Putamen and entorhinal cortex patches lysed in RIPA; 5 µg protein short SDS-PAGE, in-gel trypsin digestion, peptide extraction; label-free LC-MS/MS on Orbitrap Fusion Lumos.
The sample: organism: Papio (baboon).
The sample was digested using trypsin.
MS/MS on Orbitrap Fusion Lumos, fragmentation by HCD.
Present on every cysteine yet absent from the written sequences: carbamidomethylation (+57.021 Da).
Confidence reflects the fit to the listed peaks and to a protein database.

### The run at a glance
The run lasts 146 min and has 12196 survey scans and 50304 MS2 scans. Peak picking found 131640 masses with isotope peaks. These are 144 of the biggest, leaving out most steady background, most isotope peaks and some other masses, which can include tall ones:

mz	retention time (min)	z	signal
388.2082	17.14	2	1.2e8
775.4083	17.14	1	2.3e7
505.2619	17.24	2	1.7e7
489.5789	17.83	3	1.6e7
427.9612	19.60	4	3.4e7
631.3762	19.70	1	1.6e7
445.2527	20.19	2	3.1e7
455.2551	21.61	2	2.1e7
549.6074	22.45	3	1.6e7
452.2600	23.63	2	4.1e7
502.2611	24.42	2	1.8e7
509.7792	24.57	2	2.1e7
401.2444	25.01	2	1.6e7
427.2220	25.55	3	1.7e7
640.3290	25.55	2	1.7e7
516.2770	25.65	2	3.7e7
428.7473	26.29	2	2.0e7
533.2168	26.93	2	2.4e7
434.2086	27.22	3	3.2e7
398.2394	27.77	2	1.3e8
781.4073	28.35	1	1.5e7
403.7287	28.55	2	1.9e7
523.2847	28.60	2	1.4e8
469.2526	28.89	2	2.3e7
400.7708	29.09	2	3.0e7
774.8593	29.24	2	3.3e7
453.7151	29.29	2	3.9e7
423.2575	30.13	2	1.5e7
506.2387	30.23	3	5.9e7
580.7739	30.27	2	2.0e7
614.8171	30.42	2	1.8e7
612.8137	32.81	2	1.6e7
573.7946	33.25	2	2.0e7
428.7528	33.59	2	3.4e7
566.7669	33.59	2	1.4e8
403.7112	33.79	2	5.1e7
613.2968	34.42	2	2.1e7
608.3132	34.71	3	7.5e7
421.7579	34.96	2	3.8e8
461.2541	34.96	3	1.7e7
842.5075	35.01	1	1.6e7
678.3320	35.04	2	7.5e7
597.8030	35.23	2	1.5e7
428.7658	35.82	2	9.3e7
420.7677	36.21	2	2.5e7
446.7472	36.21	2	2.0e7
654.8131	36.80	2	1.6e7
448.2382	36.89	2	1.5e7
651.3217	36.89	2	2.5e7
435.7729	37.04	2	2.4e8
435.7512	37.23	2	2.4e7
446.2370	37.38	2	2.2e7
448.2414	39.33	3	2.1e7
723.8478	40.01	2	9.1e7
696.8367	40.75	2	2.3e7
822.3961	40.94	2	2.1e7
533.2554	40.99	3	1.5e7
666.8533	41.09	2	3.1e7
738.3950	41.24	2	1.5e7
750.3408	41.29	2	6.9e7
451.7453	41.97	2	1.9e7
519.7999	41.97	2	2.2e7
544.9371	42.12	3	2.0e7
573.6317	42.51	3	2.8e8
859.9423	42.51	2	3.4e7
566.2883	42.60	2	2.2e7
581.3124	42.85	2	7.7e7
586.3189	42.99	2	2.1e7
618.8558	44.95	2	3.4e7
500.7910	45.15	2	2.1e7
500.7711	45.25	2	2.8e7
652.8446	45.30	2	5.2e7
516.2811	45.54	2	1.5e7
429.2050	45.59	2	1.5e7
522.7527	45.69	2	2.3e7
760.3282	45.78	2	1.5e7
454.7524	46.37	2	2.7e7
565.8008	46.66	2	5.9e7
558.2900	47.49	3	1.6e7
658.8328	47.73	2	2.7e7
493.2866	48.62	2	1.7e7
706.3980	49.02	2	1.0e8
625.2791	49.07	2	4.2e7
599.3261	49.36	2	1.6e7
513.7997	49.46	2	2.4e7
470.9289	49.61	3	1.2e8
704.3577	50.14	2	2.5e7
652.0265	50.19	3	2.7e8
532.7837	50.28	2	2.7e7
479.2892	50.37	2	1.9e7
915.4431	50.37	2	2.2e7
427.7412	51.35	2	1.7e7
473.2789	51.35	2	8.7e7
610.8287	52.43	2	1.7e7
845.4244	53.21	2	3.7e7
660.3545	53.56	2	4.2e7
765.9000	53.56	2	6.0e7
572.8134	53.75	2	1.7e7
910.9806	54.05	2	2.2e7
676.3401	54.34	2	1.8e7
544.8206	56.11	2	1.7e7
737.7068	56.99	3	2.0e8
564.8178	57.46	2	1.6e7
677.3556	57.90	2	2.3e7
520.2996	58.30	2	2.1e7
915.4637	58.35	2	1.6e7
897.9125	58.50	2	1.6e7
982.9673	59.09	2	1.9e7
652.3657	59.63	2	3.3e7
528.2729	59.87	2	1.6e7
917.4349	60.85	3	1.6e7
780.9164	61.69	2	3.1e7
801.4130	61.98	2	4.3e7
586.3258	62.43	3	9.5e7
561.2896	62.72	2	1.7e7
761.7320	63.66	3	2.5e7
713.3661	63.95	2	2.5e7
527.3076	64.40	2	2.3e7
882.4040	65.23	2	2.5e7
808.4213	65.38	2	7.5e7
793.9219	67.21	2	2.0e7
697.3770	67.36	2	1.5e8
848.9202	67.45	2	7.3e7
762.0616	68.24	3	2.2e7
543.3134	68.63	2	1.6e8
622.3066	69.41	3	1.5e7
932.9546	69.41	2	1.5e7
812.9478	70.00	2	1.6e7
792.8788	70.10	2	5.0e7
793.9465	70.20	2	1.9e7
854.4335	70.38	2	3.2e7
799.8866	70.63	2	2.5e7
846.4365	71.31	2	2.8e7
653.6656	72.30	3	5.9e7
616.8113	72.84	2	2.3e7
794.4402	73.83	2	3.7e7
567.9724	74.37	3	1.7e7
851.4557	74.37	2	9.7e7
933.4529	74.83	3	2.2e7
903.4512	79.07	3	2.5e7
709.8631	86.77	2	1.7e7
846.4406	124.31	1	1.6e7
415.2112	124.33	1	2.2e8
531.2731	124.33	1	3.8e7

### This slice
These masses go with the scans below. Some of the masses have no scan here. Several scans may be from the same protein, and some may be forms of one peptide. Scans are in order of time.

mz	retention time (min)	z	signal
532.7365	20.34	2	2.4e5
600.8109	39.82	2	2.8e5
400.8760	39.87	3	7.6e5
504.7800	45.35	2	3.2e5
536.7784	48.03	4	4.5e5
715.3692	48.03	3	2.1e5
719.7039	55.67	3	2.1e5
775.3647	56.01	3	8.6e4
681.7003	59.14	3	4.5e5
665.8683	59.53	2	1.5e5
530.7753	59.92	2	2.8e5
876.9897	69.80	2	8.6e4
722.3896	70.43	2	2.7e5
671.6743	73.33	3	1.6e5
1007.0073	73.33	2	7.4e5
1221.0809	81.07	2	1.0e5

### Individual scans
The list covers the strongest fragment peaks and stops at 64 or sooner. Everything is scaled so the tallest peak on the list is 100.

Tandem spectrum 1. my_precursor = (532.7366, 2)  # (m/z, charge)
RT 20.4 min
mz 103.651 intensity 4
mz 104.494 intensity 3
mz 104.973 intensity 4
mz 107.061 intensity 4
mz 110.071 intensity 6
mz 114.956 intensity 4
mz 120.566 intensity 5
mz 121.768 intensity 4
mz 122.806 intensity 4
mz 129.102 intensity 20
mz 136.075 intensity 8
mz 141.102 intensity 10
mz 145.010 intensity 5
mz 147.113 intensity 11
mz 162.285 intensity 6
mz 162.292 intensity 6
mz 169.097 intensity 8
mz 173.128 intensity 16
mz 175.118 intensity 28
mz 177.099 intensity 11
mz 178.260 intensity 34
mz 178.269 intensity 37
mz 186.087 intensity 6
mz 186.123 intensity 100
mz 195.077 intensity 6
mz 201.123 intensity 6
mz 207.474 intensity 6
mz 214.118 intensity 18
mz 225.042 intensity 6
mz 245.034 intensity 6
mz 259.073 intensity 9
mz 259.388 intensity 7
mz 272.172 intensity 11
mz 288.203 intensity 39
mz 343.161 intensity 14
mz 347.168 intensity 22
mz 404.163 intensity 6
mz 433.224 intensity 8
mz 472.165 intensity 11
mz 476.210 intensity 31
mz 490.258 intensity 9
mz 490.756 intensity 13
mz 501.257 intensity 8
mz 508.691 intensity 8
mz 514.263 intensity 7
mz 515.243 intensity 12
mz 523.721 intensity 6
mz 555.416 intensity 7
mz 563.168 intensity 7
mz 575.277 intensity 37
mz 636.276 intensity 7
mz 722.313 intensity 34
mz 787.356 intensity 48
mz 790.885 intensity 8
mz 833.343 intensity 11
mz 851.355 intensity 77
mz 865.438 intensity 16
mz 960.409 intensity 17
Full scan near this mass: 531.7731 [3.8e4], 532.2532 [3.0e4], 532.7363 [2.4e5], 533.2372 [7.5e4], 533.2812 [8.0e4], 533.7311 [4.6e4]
Fragment matches: 175.118 = y1, 347.168 = y3, 476.210 = y4, 575.277 = y5, 722.313 = y6, 851.355 = y7, 214.118 = b2, 343.161 = b3, 787.356 = y7-CH4SO, 833.343 = y7-H2O, 186.123 = a2
Putative peptide: NVEM[+15.9949]VEGDR, firm, 99%

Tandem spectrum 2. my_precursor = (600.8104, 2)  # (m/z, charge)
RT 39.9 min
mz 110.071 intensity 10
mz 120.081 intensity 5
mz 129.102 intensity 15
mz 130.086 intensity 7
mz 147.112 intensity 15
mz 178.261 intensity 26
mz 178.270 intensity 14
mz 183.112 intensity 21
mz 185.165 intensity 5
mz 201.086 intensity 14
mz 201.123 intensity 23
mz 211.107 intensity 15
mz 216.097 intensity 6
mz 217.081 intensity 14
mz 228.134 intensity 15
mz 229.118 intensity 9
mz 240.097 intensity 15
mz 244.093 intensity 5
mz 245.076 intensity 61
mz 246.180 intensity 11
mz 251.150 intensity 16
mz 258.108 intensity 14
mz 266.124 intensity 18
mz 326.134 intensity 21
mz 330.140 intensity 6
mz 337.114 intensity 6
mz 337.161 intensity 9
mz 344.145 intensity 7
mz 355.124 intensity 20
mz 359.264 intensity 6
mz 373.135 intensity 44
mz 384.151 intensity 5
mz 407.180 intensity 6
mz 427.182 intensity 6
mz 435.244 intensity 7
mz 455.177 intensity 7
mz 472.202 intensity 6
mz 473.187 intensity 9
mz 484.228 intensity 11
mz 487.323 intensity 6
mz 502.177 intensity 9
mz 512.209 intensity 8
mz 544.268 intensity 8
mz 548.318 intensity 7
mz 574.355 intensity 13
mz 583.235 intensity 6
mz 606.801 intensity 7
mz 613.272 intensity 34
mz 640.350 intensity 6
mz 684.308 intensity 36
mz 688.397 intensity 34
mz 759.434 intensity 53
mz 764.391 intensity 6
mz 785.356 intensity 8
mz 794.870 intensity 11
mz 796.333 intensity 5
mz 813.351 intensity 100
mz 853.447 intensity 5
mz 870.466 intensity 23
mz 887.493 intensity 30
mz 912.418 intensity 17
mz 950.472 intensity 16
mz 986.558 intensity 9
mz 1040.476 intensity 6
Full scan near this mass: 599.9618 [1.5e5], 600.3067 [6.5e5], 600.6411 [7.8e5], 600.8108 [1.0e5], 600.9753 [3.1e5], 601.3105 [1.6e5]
Fragment matches: 147.112 = y1, 764.391 = y6, 950.472 = y7, 544.268 = y8²⁺, 251.150 = b2, 129.102 = y1-H2O, 130.086 = y1-NH3, 110.071 = imm H, 120.081 = imm F
Putative peptide: LHWVEFQNK, good, 90%

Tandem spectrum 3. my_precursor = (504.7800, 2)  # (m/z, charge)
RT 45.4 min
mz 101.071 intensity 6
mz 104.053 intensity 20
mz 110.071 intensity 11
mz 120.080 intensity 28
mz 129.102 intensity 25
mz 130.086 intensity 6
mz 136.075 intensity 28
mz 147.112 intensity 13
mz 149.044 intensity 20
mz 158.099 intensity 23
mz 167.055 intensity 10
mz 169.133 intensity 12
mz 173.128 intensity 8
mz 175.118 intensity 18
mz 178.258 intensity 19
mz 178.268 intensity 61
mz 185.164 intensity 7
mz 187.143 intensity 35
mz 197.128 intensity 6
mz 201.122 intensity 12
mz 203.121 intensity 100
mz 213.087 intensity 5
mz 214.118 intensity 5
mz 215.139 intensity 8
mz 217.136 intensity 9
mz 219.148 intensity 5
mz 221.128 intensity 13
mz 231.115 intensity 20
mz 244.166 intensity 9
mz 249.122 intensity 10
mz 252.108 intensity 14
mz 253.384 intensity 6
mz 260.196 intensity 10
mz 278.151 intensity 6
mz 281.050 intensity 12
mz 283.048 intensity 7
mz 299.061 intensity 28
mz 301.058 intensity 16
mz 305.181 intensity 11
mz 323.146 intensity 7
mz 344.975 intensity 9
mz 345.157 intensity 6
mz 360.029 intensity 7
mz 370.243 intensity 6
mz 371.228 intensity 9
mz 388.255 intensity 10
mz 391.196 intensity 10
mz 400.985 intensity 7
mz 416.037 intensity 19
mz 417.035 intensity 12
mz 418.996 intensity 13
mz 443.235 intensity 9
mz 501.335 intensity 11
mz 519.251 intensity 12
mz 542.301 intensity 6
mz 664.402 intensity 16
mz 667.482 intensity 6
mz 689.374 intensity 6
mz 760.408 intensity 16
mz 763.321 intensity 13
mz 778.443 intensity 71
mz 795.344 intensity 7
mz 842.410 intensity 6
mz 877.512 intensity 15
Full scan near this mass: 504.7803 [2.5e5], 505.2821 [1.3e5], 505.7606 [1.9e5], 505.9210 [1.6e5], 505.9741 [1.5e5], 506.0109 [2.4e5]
Fragment matches: 147.112 = y1, 260.196 = y2, 388.255 = y3, 501.335 = y4, 664.402 = y5, 778.443 = y6, 877.512 = y7, 231.115 = b2, 345.157 = b3, 129.102 = y1-H2O, 130.086 = y1-NH3, 370.243 = y3-H2O, 371.228 = y3-NH3, 203.121 = a2, 391.196 = int(NYI), 519.251 = int(NYIQ), 101.071 = imm Q, 104.053 = imm M, 136.075 = imm Y
Putative peptide: MVNYIQLK, firm, 99%

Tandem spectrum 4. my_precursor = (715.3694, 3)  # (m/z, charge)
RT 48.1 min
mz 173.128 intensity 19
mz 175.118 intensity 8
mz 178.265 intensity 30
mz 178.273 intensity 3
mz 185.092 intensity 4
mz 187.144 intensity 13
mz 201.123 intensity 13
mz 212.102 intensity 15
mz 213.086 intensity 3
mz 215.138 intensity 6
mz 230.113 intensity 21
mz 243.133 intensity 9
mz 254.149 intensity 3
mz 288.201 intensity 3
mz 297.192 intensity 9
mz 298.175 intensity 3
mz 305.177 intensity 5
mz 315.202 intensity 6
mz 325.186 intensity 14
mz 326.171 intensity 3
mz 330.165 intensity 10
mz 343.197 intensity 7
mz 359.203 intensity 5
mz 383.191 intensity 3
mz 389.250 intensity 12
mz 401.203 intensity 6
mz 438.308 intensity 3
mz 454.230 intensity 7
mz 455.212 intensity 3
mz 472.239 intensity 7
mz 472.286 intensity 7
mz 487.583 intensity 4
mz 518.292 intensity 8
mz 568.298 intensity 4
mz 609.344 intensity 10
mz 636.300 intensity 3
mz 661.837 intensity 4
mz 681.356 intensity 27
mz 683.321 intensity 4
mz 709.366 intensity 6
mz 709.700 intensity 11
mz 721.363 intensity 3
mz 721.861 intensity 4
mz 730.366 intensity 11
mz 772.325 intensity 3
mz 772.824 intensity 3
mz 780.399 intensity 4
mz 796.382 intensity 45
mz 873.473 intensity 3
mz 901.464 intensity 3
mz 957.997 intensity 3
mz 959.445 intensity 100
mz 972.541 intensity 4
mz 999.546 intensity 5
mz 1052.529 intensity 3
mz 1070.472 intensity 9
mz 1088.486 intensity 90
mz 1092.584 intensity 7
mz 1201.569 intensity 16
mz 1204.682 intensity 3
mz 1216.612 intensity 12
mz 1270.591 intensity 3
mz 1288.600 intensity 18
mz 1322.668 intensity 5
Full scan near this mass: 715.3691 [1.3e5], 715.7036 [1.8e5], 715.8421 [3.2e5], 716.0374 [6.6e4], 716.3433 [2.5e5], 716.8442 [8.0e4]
Fragment matches: 175.118 = y1, 359.203 = y3, 472.286 = y4, 609.344 = y5, 305.177 = y5²⁺, 1092.584 = y10, 1322.668 = y12, 661.837 = y12²⁺, 730.366 = y13²⁺, 1052.529 = b9, 721.363 = y13-H2O²⁺, 721.861 = y13-NH3²⁺, 213.086 = b2-H2O, 326.171 = b3-H2O, 455.212 = b4-H2O, 568.298 = b5-H2O, 709.366 = precursor-H2O³⁺, 709.700 = precursor-NH3³⁺
Putative peptide: ETIELVHTEPTDVAHLPSR, good, 90%
Looks chimeric with: AASLEYDYETIR (2+, m/z 715.84): 230.113 = b3, 288.201 = y2, 343.197 = b4, 389.250 = y3, 472.239 = b5, 518.292 = y4, 681.356 = y5, 796.382 = y6, 959.445 = y7, 1088.486 = y8, 1201.569 = y9, 1288.600 = y10

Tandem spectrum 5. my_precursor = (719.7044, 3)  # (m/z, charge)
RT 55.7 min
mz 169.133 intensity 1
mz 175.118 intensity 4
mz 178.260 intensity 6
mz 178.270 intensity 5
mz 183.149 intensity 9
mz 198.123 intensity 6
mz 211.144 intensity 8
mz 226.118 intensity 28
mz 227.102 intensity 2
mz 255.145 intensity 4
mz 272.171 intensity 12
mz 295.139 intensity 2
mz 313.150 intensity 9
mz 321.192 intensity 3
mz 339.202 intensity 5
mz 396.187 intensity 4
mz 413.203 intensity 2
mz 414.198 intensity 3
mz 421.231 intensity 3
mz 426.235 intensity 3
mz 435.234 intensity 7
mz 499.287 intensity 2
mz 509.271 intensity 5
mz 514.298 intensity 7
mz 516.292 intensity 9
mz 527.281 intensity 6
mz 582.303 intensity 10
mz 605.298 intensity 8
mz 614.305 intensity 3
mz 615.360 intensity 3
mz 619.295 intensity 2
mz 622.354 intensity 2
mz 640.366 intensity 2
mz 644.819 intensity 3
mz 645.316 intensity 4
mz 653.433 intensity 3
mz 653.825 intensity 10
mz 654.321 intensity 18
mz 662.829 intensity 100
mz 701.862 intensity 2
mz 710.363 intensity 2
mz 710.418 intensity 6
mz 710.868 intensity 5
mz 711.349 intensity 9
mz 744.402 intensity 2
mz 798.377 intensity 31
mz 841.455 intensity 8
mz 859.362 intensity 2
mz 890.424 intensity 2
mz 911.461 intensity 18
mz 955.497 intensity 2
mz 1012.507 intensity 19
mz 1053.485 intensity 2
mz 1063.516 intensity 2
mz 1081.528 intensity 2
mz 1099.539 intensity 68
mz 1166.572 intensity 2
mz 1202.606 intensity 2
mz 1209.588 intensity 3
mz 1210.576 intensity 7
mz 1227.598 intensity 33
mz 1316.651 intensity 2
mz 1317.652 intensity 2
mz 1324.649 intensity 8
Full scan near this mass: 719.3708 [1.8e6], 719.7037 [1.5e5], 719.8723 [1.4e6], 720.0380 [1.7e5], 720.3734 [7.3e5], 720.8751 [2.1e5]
Fragment matches: 175.118 = y1, 272.171 = y2, 516.292 = y4, 615.360 = y5, 744.402 = y6, 841.455 = y7, 421.231 = y7²⁺, 955.497 = y8, 653.433 = b6, 1202.606 = b11, 1316.651 = b12, 255.145 = y2-NH3, 1317.652 = b12 13C
Putative peptide: KANILIM[+15.9949]DTGENPEVPFPR, good, 90%
Looks chimeric with: IPQSTLSEFYPR (2+, m/z 719.37): 211.144 = b2, 339.202 = b3, 426.235 = b4, 435.234 = y3, 527.281 = b5, 582.303 = y4, 640.366 = b6, 711.349 = y5, 798.377 = y6, 911.461 = y7, 1012.507 = y8, 1099.539 = y9, 1166.572 = b10, 1227.598 = y10, 1324.649 = y11

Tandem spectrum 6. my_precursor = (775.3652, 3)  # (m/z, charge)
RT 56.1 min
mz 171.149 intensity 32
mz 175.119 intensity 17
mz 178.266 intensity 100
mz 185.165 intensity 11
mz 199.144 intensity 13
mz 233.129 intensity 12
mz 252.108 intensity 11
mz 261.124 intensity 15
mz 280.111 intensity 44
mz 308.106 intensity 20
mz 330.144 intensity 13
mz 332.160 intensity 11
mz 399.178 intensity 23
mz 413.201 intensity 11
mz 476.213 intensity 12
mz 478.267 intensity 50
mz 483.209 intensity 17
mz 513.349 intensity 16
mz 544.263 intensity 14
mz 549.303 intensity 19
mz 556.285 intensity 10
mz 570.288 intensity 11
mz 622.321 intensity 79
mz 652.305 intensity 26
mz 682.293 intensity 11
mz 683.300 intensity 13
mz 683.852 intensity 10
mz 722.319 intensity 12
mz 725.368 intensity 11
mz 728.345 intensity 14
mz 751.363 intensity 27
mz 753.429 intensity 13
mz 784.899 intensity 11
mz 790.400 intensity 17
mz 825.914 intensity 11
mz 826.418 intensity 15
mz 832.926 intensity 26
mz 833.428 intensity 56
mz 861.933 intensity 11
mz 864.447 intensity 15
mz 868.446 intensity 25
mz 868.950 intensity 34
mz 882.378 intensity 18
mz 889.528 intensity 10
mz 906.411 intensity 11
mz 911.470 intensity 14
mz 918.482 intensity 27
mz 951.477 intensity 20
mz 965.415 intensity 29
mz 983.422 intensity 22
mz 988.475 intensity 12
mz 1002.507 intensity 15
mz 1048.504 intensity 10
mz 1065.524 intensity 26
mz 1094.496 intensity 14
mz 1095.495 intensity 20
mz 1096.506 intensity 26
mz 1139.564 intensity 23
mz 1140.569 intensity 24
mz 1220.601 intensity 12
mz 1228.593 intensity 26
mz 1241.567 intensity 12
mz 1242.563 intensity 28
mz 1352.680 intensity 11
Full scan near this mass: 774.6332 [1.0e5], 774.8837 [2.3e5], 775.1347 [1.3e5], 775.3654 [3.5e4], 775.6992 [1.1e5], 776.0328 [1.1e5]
Fragment matches: 622.321 = y5, 751.363 = y6, 864.447 = y7, 951.477 = y8, 1065.524 = y9, 1228.593 = y10, 252.108 = b2, 399.178 = b3, 682.293 = b6, 882.378 = b8, 983.422 = b9, 1096.506 = b10, 1048.504 = y9-NH3, 965.415 = b9-H2O, 483.209 = b9-H2O²⁺, 1241.567 = b11-H2O, 722.319 = b13-NH3²⁺, 476.213 = int(PSYQ)
Putative peptide: NHFPGEAETLYNSLEPSYQK, firm, 99%

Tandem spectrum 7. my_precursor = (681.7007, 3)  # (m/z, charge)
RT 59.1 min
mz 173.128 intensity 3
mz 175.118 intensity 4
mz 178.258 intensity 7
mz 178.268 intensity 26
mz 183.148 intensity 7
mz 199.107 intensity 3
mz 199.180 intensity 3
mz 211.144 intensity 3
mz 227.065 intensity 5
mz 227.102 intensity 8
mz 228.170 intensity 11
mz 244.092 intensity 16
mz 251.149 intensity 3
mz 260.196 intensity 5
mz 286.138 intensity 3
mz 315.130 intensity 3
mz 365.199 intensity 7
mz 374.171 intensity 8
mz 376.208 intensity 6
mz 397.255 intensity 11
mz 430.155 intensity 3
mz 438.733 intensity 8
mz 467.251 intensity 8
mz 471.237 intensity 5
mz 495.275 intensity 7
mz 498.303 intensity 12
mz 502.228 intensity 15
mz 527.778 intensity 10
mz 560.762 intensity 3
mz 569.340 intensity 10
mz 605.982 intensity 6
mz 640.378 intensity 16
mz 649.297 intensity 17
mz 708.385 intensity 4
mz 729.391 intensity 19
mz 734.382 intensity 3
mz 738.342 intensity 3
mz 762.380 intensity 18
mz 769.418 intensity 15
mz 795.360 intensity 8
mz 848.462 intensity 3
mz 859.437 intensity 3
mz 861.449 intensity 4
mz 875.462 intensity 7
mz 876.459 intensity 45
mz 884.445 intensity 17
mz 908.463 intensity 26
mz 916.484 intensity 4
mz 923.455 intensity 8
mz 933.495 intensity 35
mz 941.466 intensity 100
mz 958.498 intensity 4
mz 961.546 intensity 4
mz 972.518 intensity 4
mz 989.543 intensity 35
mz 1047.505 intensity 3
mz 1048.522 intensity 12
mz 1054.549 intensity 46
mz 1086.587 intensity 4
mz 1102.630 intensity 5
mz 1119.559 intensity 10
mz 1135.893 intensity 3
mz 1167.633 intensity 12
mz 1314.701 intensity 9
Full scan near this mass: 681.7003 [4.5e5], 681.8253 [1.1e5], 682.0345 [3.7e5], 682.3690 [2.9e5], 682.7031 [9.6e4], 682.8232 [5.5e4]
Fragment matches: 260.196 = y2, 397.255 = y3, 498.303 = y4, 569.340 = y5, 640.378 = y6, 769.418 = y7, 884.445 = y8, 941.466 = y9, 471.237 = y9²⁺, 1054.549 = y10, 527.778 = y10²⁺, 1167.633 = y11, 1314.701 = y12, 908.463 = y16²⁺, 605.982 = y16³⁺, 228.170 = b2, 729.391 = b6, 365.199 = b6²⁺, 876.459 = b7, 438.733 = b7²⁺, 989.543 = b8, 495.275 = b8²⁺, 1102.630 = b9, 376.208 = y7-H2O²⁺, 923.455 = y9-H2O, 211.144 = b2-NH3, 859.437 = b7-NH3, 972.518 = b8-NH3, 848.462 = a7, 961.546 = a8, 199.107 = int(PE-CO), 227.102 = int(PE), 251.149 = int(HL), 286.138 = int(IGD), 374.171 = int(PEF), 502.228 = int(PEFQ), 649.297 = int(PEFQF), 762.380 = int(PEFQFL)
Putative peptide: KVPEFQFLIGDEAATHLK, firm, 99%
Looks chimeric with: DQADPQCLFLR (2+, m/z 681.83): 175.118 = y1, 244.092 = b2, 315.130 = b3, 430.155 = b4, 708.385 = y5, 933.495 = y7, 1048.522 = y8, 1119.559 = y9

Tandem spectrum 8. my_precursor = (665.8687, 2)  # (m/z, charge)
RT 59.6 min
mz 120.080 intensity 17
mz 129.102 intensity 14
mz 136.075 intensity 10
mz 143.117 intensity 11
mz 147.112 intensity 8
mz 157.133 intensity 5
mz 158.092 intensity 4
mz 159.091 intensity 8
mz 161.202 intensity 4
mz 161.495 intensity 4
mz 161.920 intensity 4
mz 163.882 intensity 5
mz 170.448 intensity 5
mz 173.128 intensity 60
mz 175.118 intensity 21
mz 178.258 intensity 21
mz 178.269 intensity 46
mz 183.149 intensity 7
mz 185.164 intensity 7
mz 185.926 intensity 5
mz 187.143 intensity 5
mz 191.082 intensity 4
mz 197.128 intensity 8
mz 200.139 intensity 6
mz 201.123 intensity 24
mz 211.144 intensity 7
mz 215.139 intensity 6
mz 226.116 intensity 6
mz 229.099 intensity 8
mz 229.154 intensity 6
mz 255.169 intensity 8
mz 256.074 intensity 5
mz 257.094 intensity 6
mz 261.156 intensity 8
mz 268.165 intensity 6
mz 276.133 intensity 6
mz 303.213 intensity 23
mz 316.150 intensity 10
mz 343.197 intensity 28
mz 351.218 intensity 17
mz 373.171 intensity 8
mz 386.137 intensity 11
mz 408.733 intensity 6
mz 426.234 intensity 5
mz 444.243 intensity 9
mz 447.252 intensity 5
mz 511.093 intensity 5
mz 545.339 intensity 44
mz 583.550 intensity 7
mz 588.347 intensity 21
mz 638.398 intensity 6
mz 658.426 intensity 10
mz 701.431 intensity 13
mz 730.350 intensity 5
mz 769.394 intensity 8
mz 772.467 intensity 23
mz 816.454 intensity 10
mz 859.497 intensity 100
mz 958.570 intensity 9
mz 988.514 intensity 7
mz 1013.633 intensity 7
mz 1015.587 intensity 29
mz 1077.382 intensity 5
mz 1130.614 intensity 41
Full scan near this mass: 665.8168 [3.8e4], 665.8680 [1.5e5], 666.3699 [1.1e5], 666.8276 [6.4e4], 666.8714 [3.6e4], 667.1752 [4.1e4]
Fragment matches: 175.118 = y1, 545.339 = y5, 658.426 = y6, 772.467 = y7, 859.497 = y8, 958.570 = y9, 1015.587 = y10, 1130.614 = y11, 201.123 = b2, 316.150 = b3, 373.171 = b4, 158.092 = y1-NH3, 173.128 = a2
Putative peptide: SLDGVSNIGSIIR, firm, 99%

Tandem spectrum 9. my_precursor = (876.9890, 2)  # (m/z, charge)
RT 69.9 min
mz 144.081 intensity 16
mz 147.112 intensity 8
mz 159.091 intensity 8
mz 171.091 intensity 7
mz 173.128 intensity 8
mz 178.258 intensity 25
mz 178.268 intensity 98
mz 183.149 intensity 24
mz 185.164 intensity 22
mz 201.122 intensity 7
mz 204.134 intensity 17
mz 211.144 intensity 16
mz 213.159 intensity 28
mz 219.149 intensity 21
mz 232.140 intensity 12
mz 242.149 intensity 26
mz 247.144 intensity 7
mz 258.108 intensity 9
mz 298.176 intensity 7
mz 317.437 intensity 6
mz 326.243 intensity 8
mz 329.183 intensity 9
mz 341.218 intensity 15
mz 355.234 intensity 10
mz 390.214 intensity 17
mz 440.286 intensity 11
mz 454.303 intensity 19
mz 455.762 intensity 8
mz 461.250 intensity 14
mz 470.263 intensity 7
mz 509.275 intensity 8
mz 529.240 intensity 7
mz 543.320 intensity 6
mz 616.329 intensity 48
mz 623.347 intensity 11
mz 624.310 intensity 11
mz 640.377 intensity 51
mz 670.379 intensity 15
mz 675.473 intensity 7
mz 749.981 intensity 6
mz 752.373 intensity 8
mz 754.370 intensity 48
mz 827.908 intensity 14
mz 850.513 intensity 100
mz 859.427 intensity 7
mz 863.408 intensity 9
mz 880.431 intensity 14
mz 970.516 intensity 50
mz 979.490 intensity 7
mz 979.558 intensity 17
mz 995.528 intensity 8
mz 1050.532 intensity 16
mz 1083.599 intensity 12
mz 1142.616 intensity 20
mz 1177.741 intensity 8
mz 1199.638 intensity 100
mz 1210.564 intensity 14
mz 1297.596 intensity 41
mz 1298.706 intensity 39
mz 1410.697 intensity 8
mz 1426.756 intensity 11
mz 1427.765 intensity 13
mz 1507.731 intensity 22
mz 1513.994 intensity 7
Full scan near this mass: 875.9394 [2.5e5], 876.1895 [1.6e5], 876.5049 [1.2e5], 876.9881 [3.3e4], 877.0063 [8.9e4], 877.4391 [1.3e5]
Fragment matches: 147.112 = y1, 616.329 = y6, 970.516 = y10, 1083.599 = y11, 201.122 = b2, 329.183 = b3, 670.379 = b6, 173.128 = a2
Putative peptide: SLQLDIIPASVPGSEVK, good, 90%
Looks chimeric with: VLIQVGYEPLPPTIGR (2+, m/z 876.51): 213.159 = b2, 232.140 = y2, 326.243 = b3, 454.303 = b4, 543.320 = y5, 640.377 = y6, 850.513 = y8, 979.558 = y9, 1142.616 = y10, 1199.638 = y11, 1298.706 = y12, 1426.756 = y13

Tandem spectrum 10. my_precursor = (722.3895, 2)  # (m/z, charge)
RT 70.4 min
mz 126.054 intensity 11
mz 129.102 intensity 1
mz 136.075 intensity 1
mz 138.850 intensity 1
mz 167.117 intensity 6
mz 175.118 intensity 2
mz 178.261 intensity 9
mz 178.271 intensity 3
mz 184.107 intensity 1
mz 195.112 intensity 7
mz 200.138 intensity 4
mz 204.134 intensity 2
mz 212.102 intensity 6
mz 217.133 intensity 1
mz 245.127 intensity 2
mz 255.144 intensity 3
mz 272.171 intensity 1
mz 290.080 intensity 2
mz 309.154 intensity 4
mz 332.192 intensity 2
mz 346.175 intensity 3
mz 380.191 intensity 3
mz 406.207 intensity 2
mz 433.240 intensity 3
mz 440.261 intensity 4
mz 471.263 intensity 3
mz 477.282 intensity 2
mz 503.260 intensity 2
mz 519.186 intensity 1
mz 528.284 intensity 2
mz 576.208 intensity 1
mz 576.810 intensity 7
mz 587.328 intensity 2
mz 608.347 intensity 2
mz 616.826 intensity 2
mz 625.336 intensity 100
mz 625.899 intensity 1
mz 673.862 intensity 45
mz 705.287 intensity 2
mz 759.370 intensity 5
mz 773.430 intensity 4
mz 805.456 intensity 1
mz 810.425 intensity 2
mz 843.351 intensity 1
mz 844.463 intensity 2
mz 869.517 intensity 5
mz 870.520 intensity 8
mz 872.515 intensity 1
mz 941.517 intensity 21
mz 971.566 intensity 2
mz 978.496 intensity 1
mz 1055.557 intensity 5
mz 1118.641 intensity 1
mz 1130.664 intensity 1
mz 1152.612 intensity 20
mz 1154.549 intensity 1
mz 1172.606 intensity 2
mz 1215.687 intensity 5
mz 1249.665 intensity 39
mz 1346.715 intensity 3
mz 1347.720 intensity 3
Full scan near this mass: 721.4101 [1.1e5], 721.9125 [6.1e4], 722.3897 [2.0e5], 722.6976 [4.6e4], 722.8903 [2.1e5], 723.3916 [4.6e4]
Fragment matches: 175.118 = y1, 272.171 = y2, 440.261 = y4, 587.328 = y5, 773.430 = y7, 844.463 = y8, 941.517 = y9, 471.263 = y9²⁺, 1055.557 = y10, 528.284 = y10²⁺, 1152.612 = y11, 576.810 = y11²⁺, 1249.665 = y12, 625.336 = y12²⁺, 1346.715 = y13, 673.862 = y13²⁺, 195.112 = b2, 503.260 = b5, 1172.606 = b12, 255.144 = y2-NH3, 616.826 = y12-NH3²⁺, 167.117 = a2, 184.107 = int(PN-CO), 212.102 = int(PN), 217.133 = int(FP-CO), 245.127 = int(FP), 309.154 = int(PPN), 380.191 = int(PNPA), 406.207 = int(PPPN), 1347.720 = y13 13C
Putative peptide: PPPPNPAVSFPAPR, firm, 99%

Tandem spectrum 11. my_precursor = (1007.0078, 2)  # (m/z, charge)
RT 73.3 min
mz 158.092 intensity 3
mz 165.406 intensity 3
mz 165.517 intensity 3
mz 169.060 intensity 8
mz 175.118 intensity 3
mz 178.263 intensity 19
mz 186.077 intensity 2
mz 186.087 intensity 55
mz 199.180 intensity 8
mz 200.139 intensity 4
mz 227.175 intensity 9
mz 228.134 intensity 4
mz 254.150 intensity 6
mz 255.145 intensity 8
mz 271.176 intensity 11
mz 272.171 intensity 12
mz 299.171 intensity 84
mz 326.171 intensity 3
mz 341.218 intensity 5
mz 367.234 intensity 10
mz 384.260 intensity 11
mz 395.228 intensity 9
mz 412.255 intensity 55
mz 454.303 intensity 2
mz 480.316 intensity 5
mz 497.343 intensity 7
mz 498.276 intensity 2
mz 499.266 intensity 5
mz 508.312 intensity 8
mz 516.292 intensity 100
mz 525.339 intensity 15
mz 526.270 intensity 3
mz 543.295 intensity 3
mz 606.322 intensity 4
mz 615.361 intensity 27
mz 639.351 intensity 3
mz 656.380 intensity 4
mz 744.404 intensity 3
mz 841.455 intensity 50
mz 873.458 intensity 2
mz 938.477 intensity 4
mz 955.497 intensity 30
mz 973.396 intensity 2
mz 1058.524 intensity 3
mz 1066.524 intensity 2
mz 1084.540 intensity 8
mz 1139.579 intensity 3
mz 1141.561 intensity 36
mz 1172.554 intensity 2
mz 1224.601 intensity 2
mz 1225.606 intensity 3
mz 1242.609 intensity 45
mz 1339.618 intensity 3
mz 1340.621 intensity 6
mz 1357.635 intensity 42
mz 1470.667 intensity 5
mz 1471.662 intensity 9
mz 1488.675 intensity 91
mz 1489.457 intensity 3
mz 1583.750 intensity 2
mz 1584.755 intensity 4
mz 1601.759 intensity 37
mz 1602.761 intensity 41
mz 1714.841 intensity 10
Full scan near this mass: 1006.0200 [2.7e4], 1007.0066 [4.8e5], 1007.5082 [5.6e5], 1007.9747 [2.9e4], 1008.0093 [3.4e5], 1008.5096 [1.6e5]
Against scan 5, the neutral mass is about 144.09 Da lighter. Recurring here: that scan's y1, y2, y4, y5, y6, y7 and y8. Moved by the same mass: scan 5's b11 to 1058.524 (b10 here), b12 to 1172.554 (b11 here).
Fragment matches: 175.118 = y1, 272.171 = y2, 516.292 = y4, 615.361 = y5, 744.404 = y6, 841.455 = y7, 955.497 = y8, 1084.540 = y9, 1141.561 = y10, 1242.609 = y11, 1357.635 = y12, 1488.675 = y13, 1601.759 = y14, 1714.841 = y15, 186.087 = b2, 299.171 = b3, 412.255 = b4, 525.339 = b5, 656.380 = b6, 1058.524 = b10, 1172.554 = b11, 255.145 = y2-NH3, 499.266 = y4-NH3, 938.477 = y8-NH3, 1066.524 = y9-H2O, 1224.601 = y11-H2O, 1339.618 = y12-H2O, 1340.621 = y12-NH3, 1470.667 = y13-H2O, 1471.662 = y13-NH3, 1583.750 = y14-H2O, 169.060 = b2-NH3, 395.228 = b4-NH3, 508.312 = b5-NH3, 639.351 = b6-NH3, 158.092 = a2, 271.176 = a3, 384.260 = a4, 497.343 = a5, 199.180 = int(IL-CO), 200.139 = int(NI-CO), 227.175 = int(IL), 228.134 = int(NI), 326.171 = int(PEV), 341.218 = int(NIL), 454.303 = int(NILI), 1225.606 = y11-H2O 13C, 1584.755 = y14-H2O 13C, 1602.761 = y14 13C
Putative peptide: ANILIMDTGENPEVPFPR, firm, 99%

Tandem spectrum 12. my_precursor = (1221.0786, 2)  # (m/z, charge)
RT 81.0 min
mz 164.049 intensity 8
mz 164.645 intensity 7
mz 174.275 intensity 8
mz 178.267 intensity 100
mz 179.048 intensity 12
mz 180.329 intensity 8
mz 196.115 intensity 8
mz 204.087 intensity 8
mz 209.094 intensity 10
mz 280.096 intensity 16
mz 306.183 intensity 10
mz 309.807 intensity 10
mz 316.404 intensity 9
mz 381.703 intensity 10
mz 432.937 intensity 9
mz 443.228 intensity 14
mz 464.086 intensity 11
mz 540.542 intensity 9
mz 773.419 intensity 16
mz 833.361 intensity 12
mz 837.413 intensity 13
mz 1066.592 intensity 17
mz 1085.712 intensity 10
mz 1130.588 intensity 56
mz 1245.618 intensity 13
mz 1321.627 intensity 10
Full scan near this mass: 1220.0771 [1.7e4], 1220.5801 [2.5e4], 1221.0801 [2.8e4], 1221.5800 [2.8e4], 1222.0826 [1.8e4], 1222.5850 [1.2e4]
Fragment matches: 837.413 = y7, 1130.588 = y10, 1245.618 = y11, 833.361 = b7, 773.419 = y7-CH4SO, 1066.592 = y10-CH4SO
Putative peptide: SQEDPYLSIYDPPVPDFAIM[+15.9949]K, tentative, 60%

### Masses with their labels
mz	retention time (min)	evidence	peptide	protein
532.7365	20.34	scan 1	NVEM[+15.9949]VEGDR	HK1
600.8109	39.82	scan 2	LHWVEFQNK	ATP6V0A1
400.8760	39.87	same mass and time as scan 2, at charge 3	LHWVEFQNK	ATP6V0A1
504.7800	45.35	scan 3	MVNYIQLK	TWF2
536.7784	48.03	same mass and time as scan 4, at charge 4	ETIELVHTEPTDVAHLPSR	TWF2
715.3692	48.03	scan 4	ETIELVHTEPTDVAHLPSR	TWF2
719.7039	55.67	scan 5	KANILIM[+15.9949]DTGENPEVPFPR	ATP6V0A1
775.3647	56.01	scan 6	NHFPGEAETLYNSLEPSYQK	CLASP2
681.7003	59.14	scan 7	KVPEFQFLIGDEAATHLK	MPI
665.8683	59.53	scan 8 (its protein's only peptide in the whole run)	SLDGVSNIGSIIR	PLSCR4 (rests on one peptide)
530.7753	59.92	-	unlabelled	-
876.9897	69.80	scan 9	SLQLDIIPASVPGSEVK	TRIO
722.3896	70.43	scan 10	PPPPNPAVSFPAPR	MAL2
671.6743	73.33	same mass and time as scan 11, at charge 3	ANILIMDTGENPEVPFPR	ATP6V0A1
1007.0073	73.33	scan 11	ANILIMDTGENPEVPFPR	ATP6V0A1
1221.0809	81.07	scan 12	SQEDPYLSIYDPPVPDFAIM[+15.9949]K (uncertain)	MPI, if the peptide is right

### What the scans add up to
- Scans 2, 5 and 11: 3 peptides of V-type proton ATPase subunit a (ATP6V0A1, A0A096P5T1, Papio anubis). These scans cover residues 74-92 and 805-813 of its 837 residues.
- Scans 3 and 4: 2 peptides of Twinfilin actin binding protein 2 (TWF2, A0A2I3LQY7, Papio anubis). These scans cover residues 197-204 and 210-228 of its 349 residues.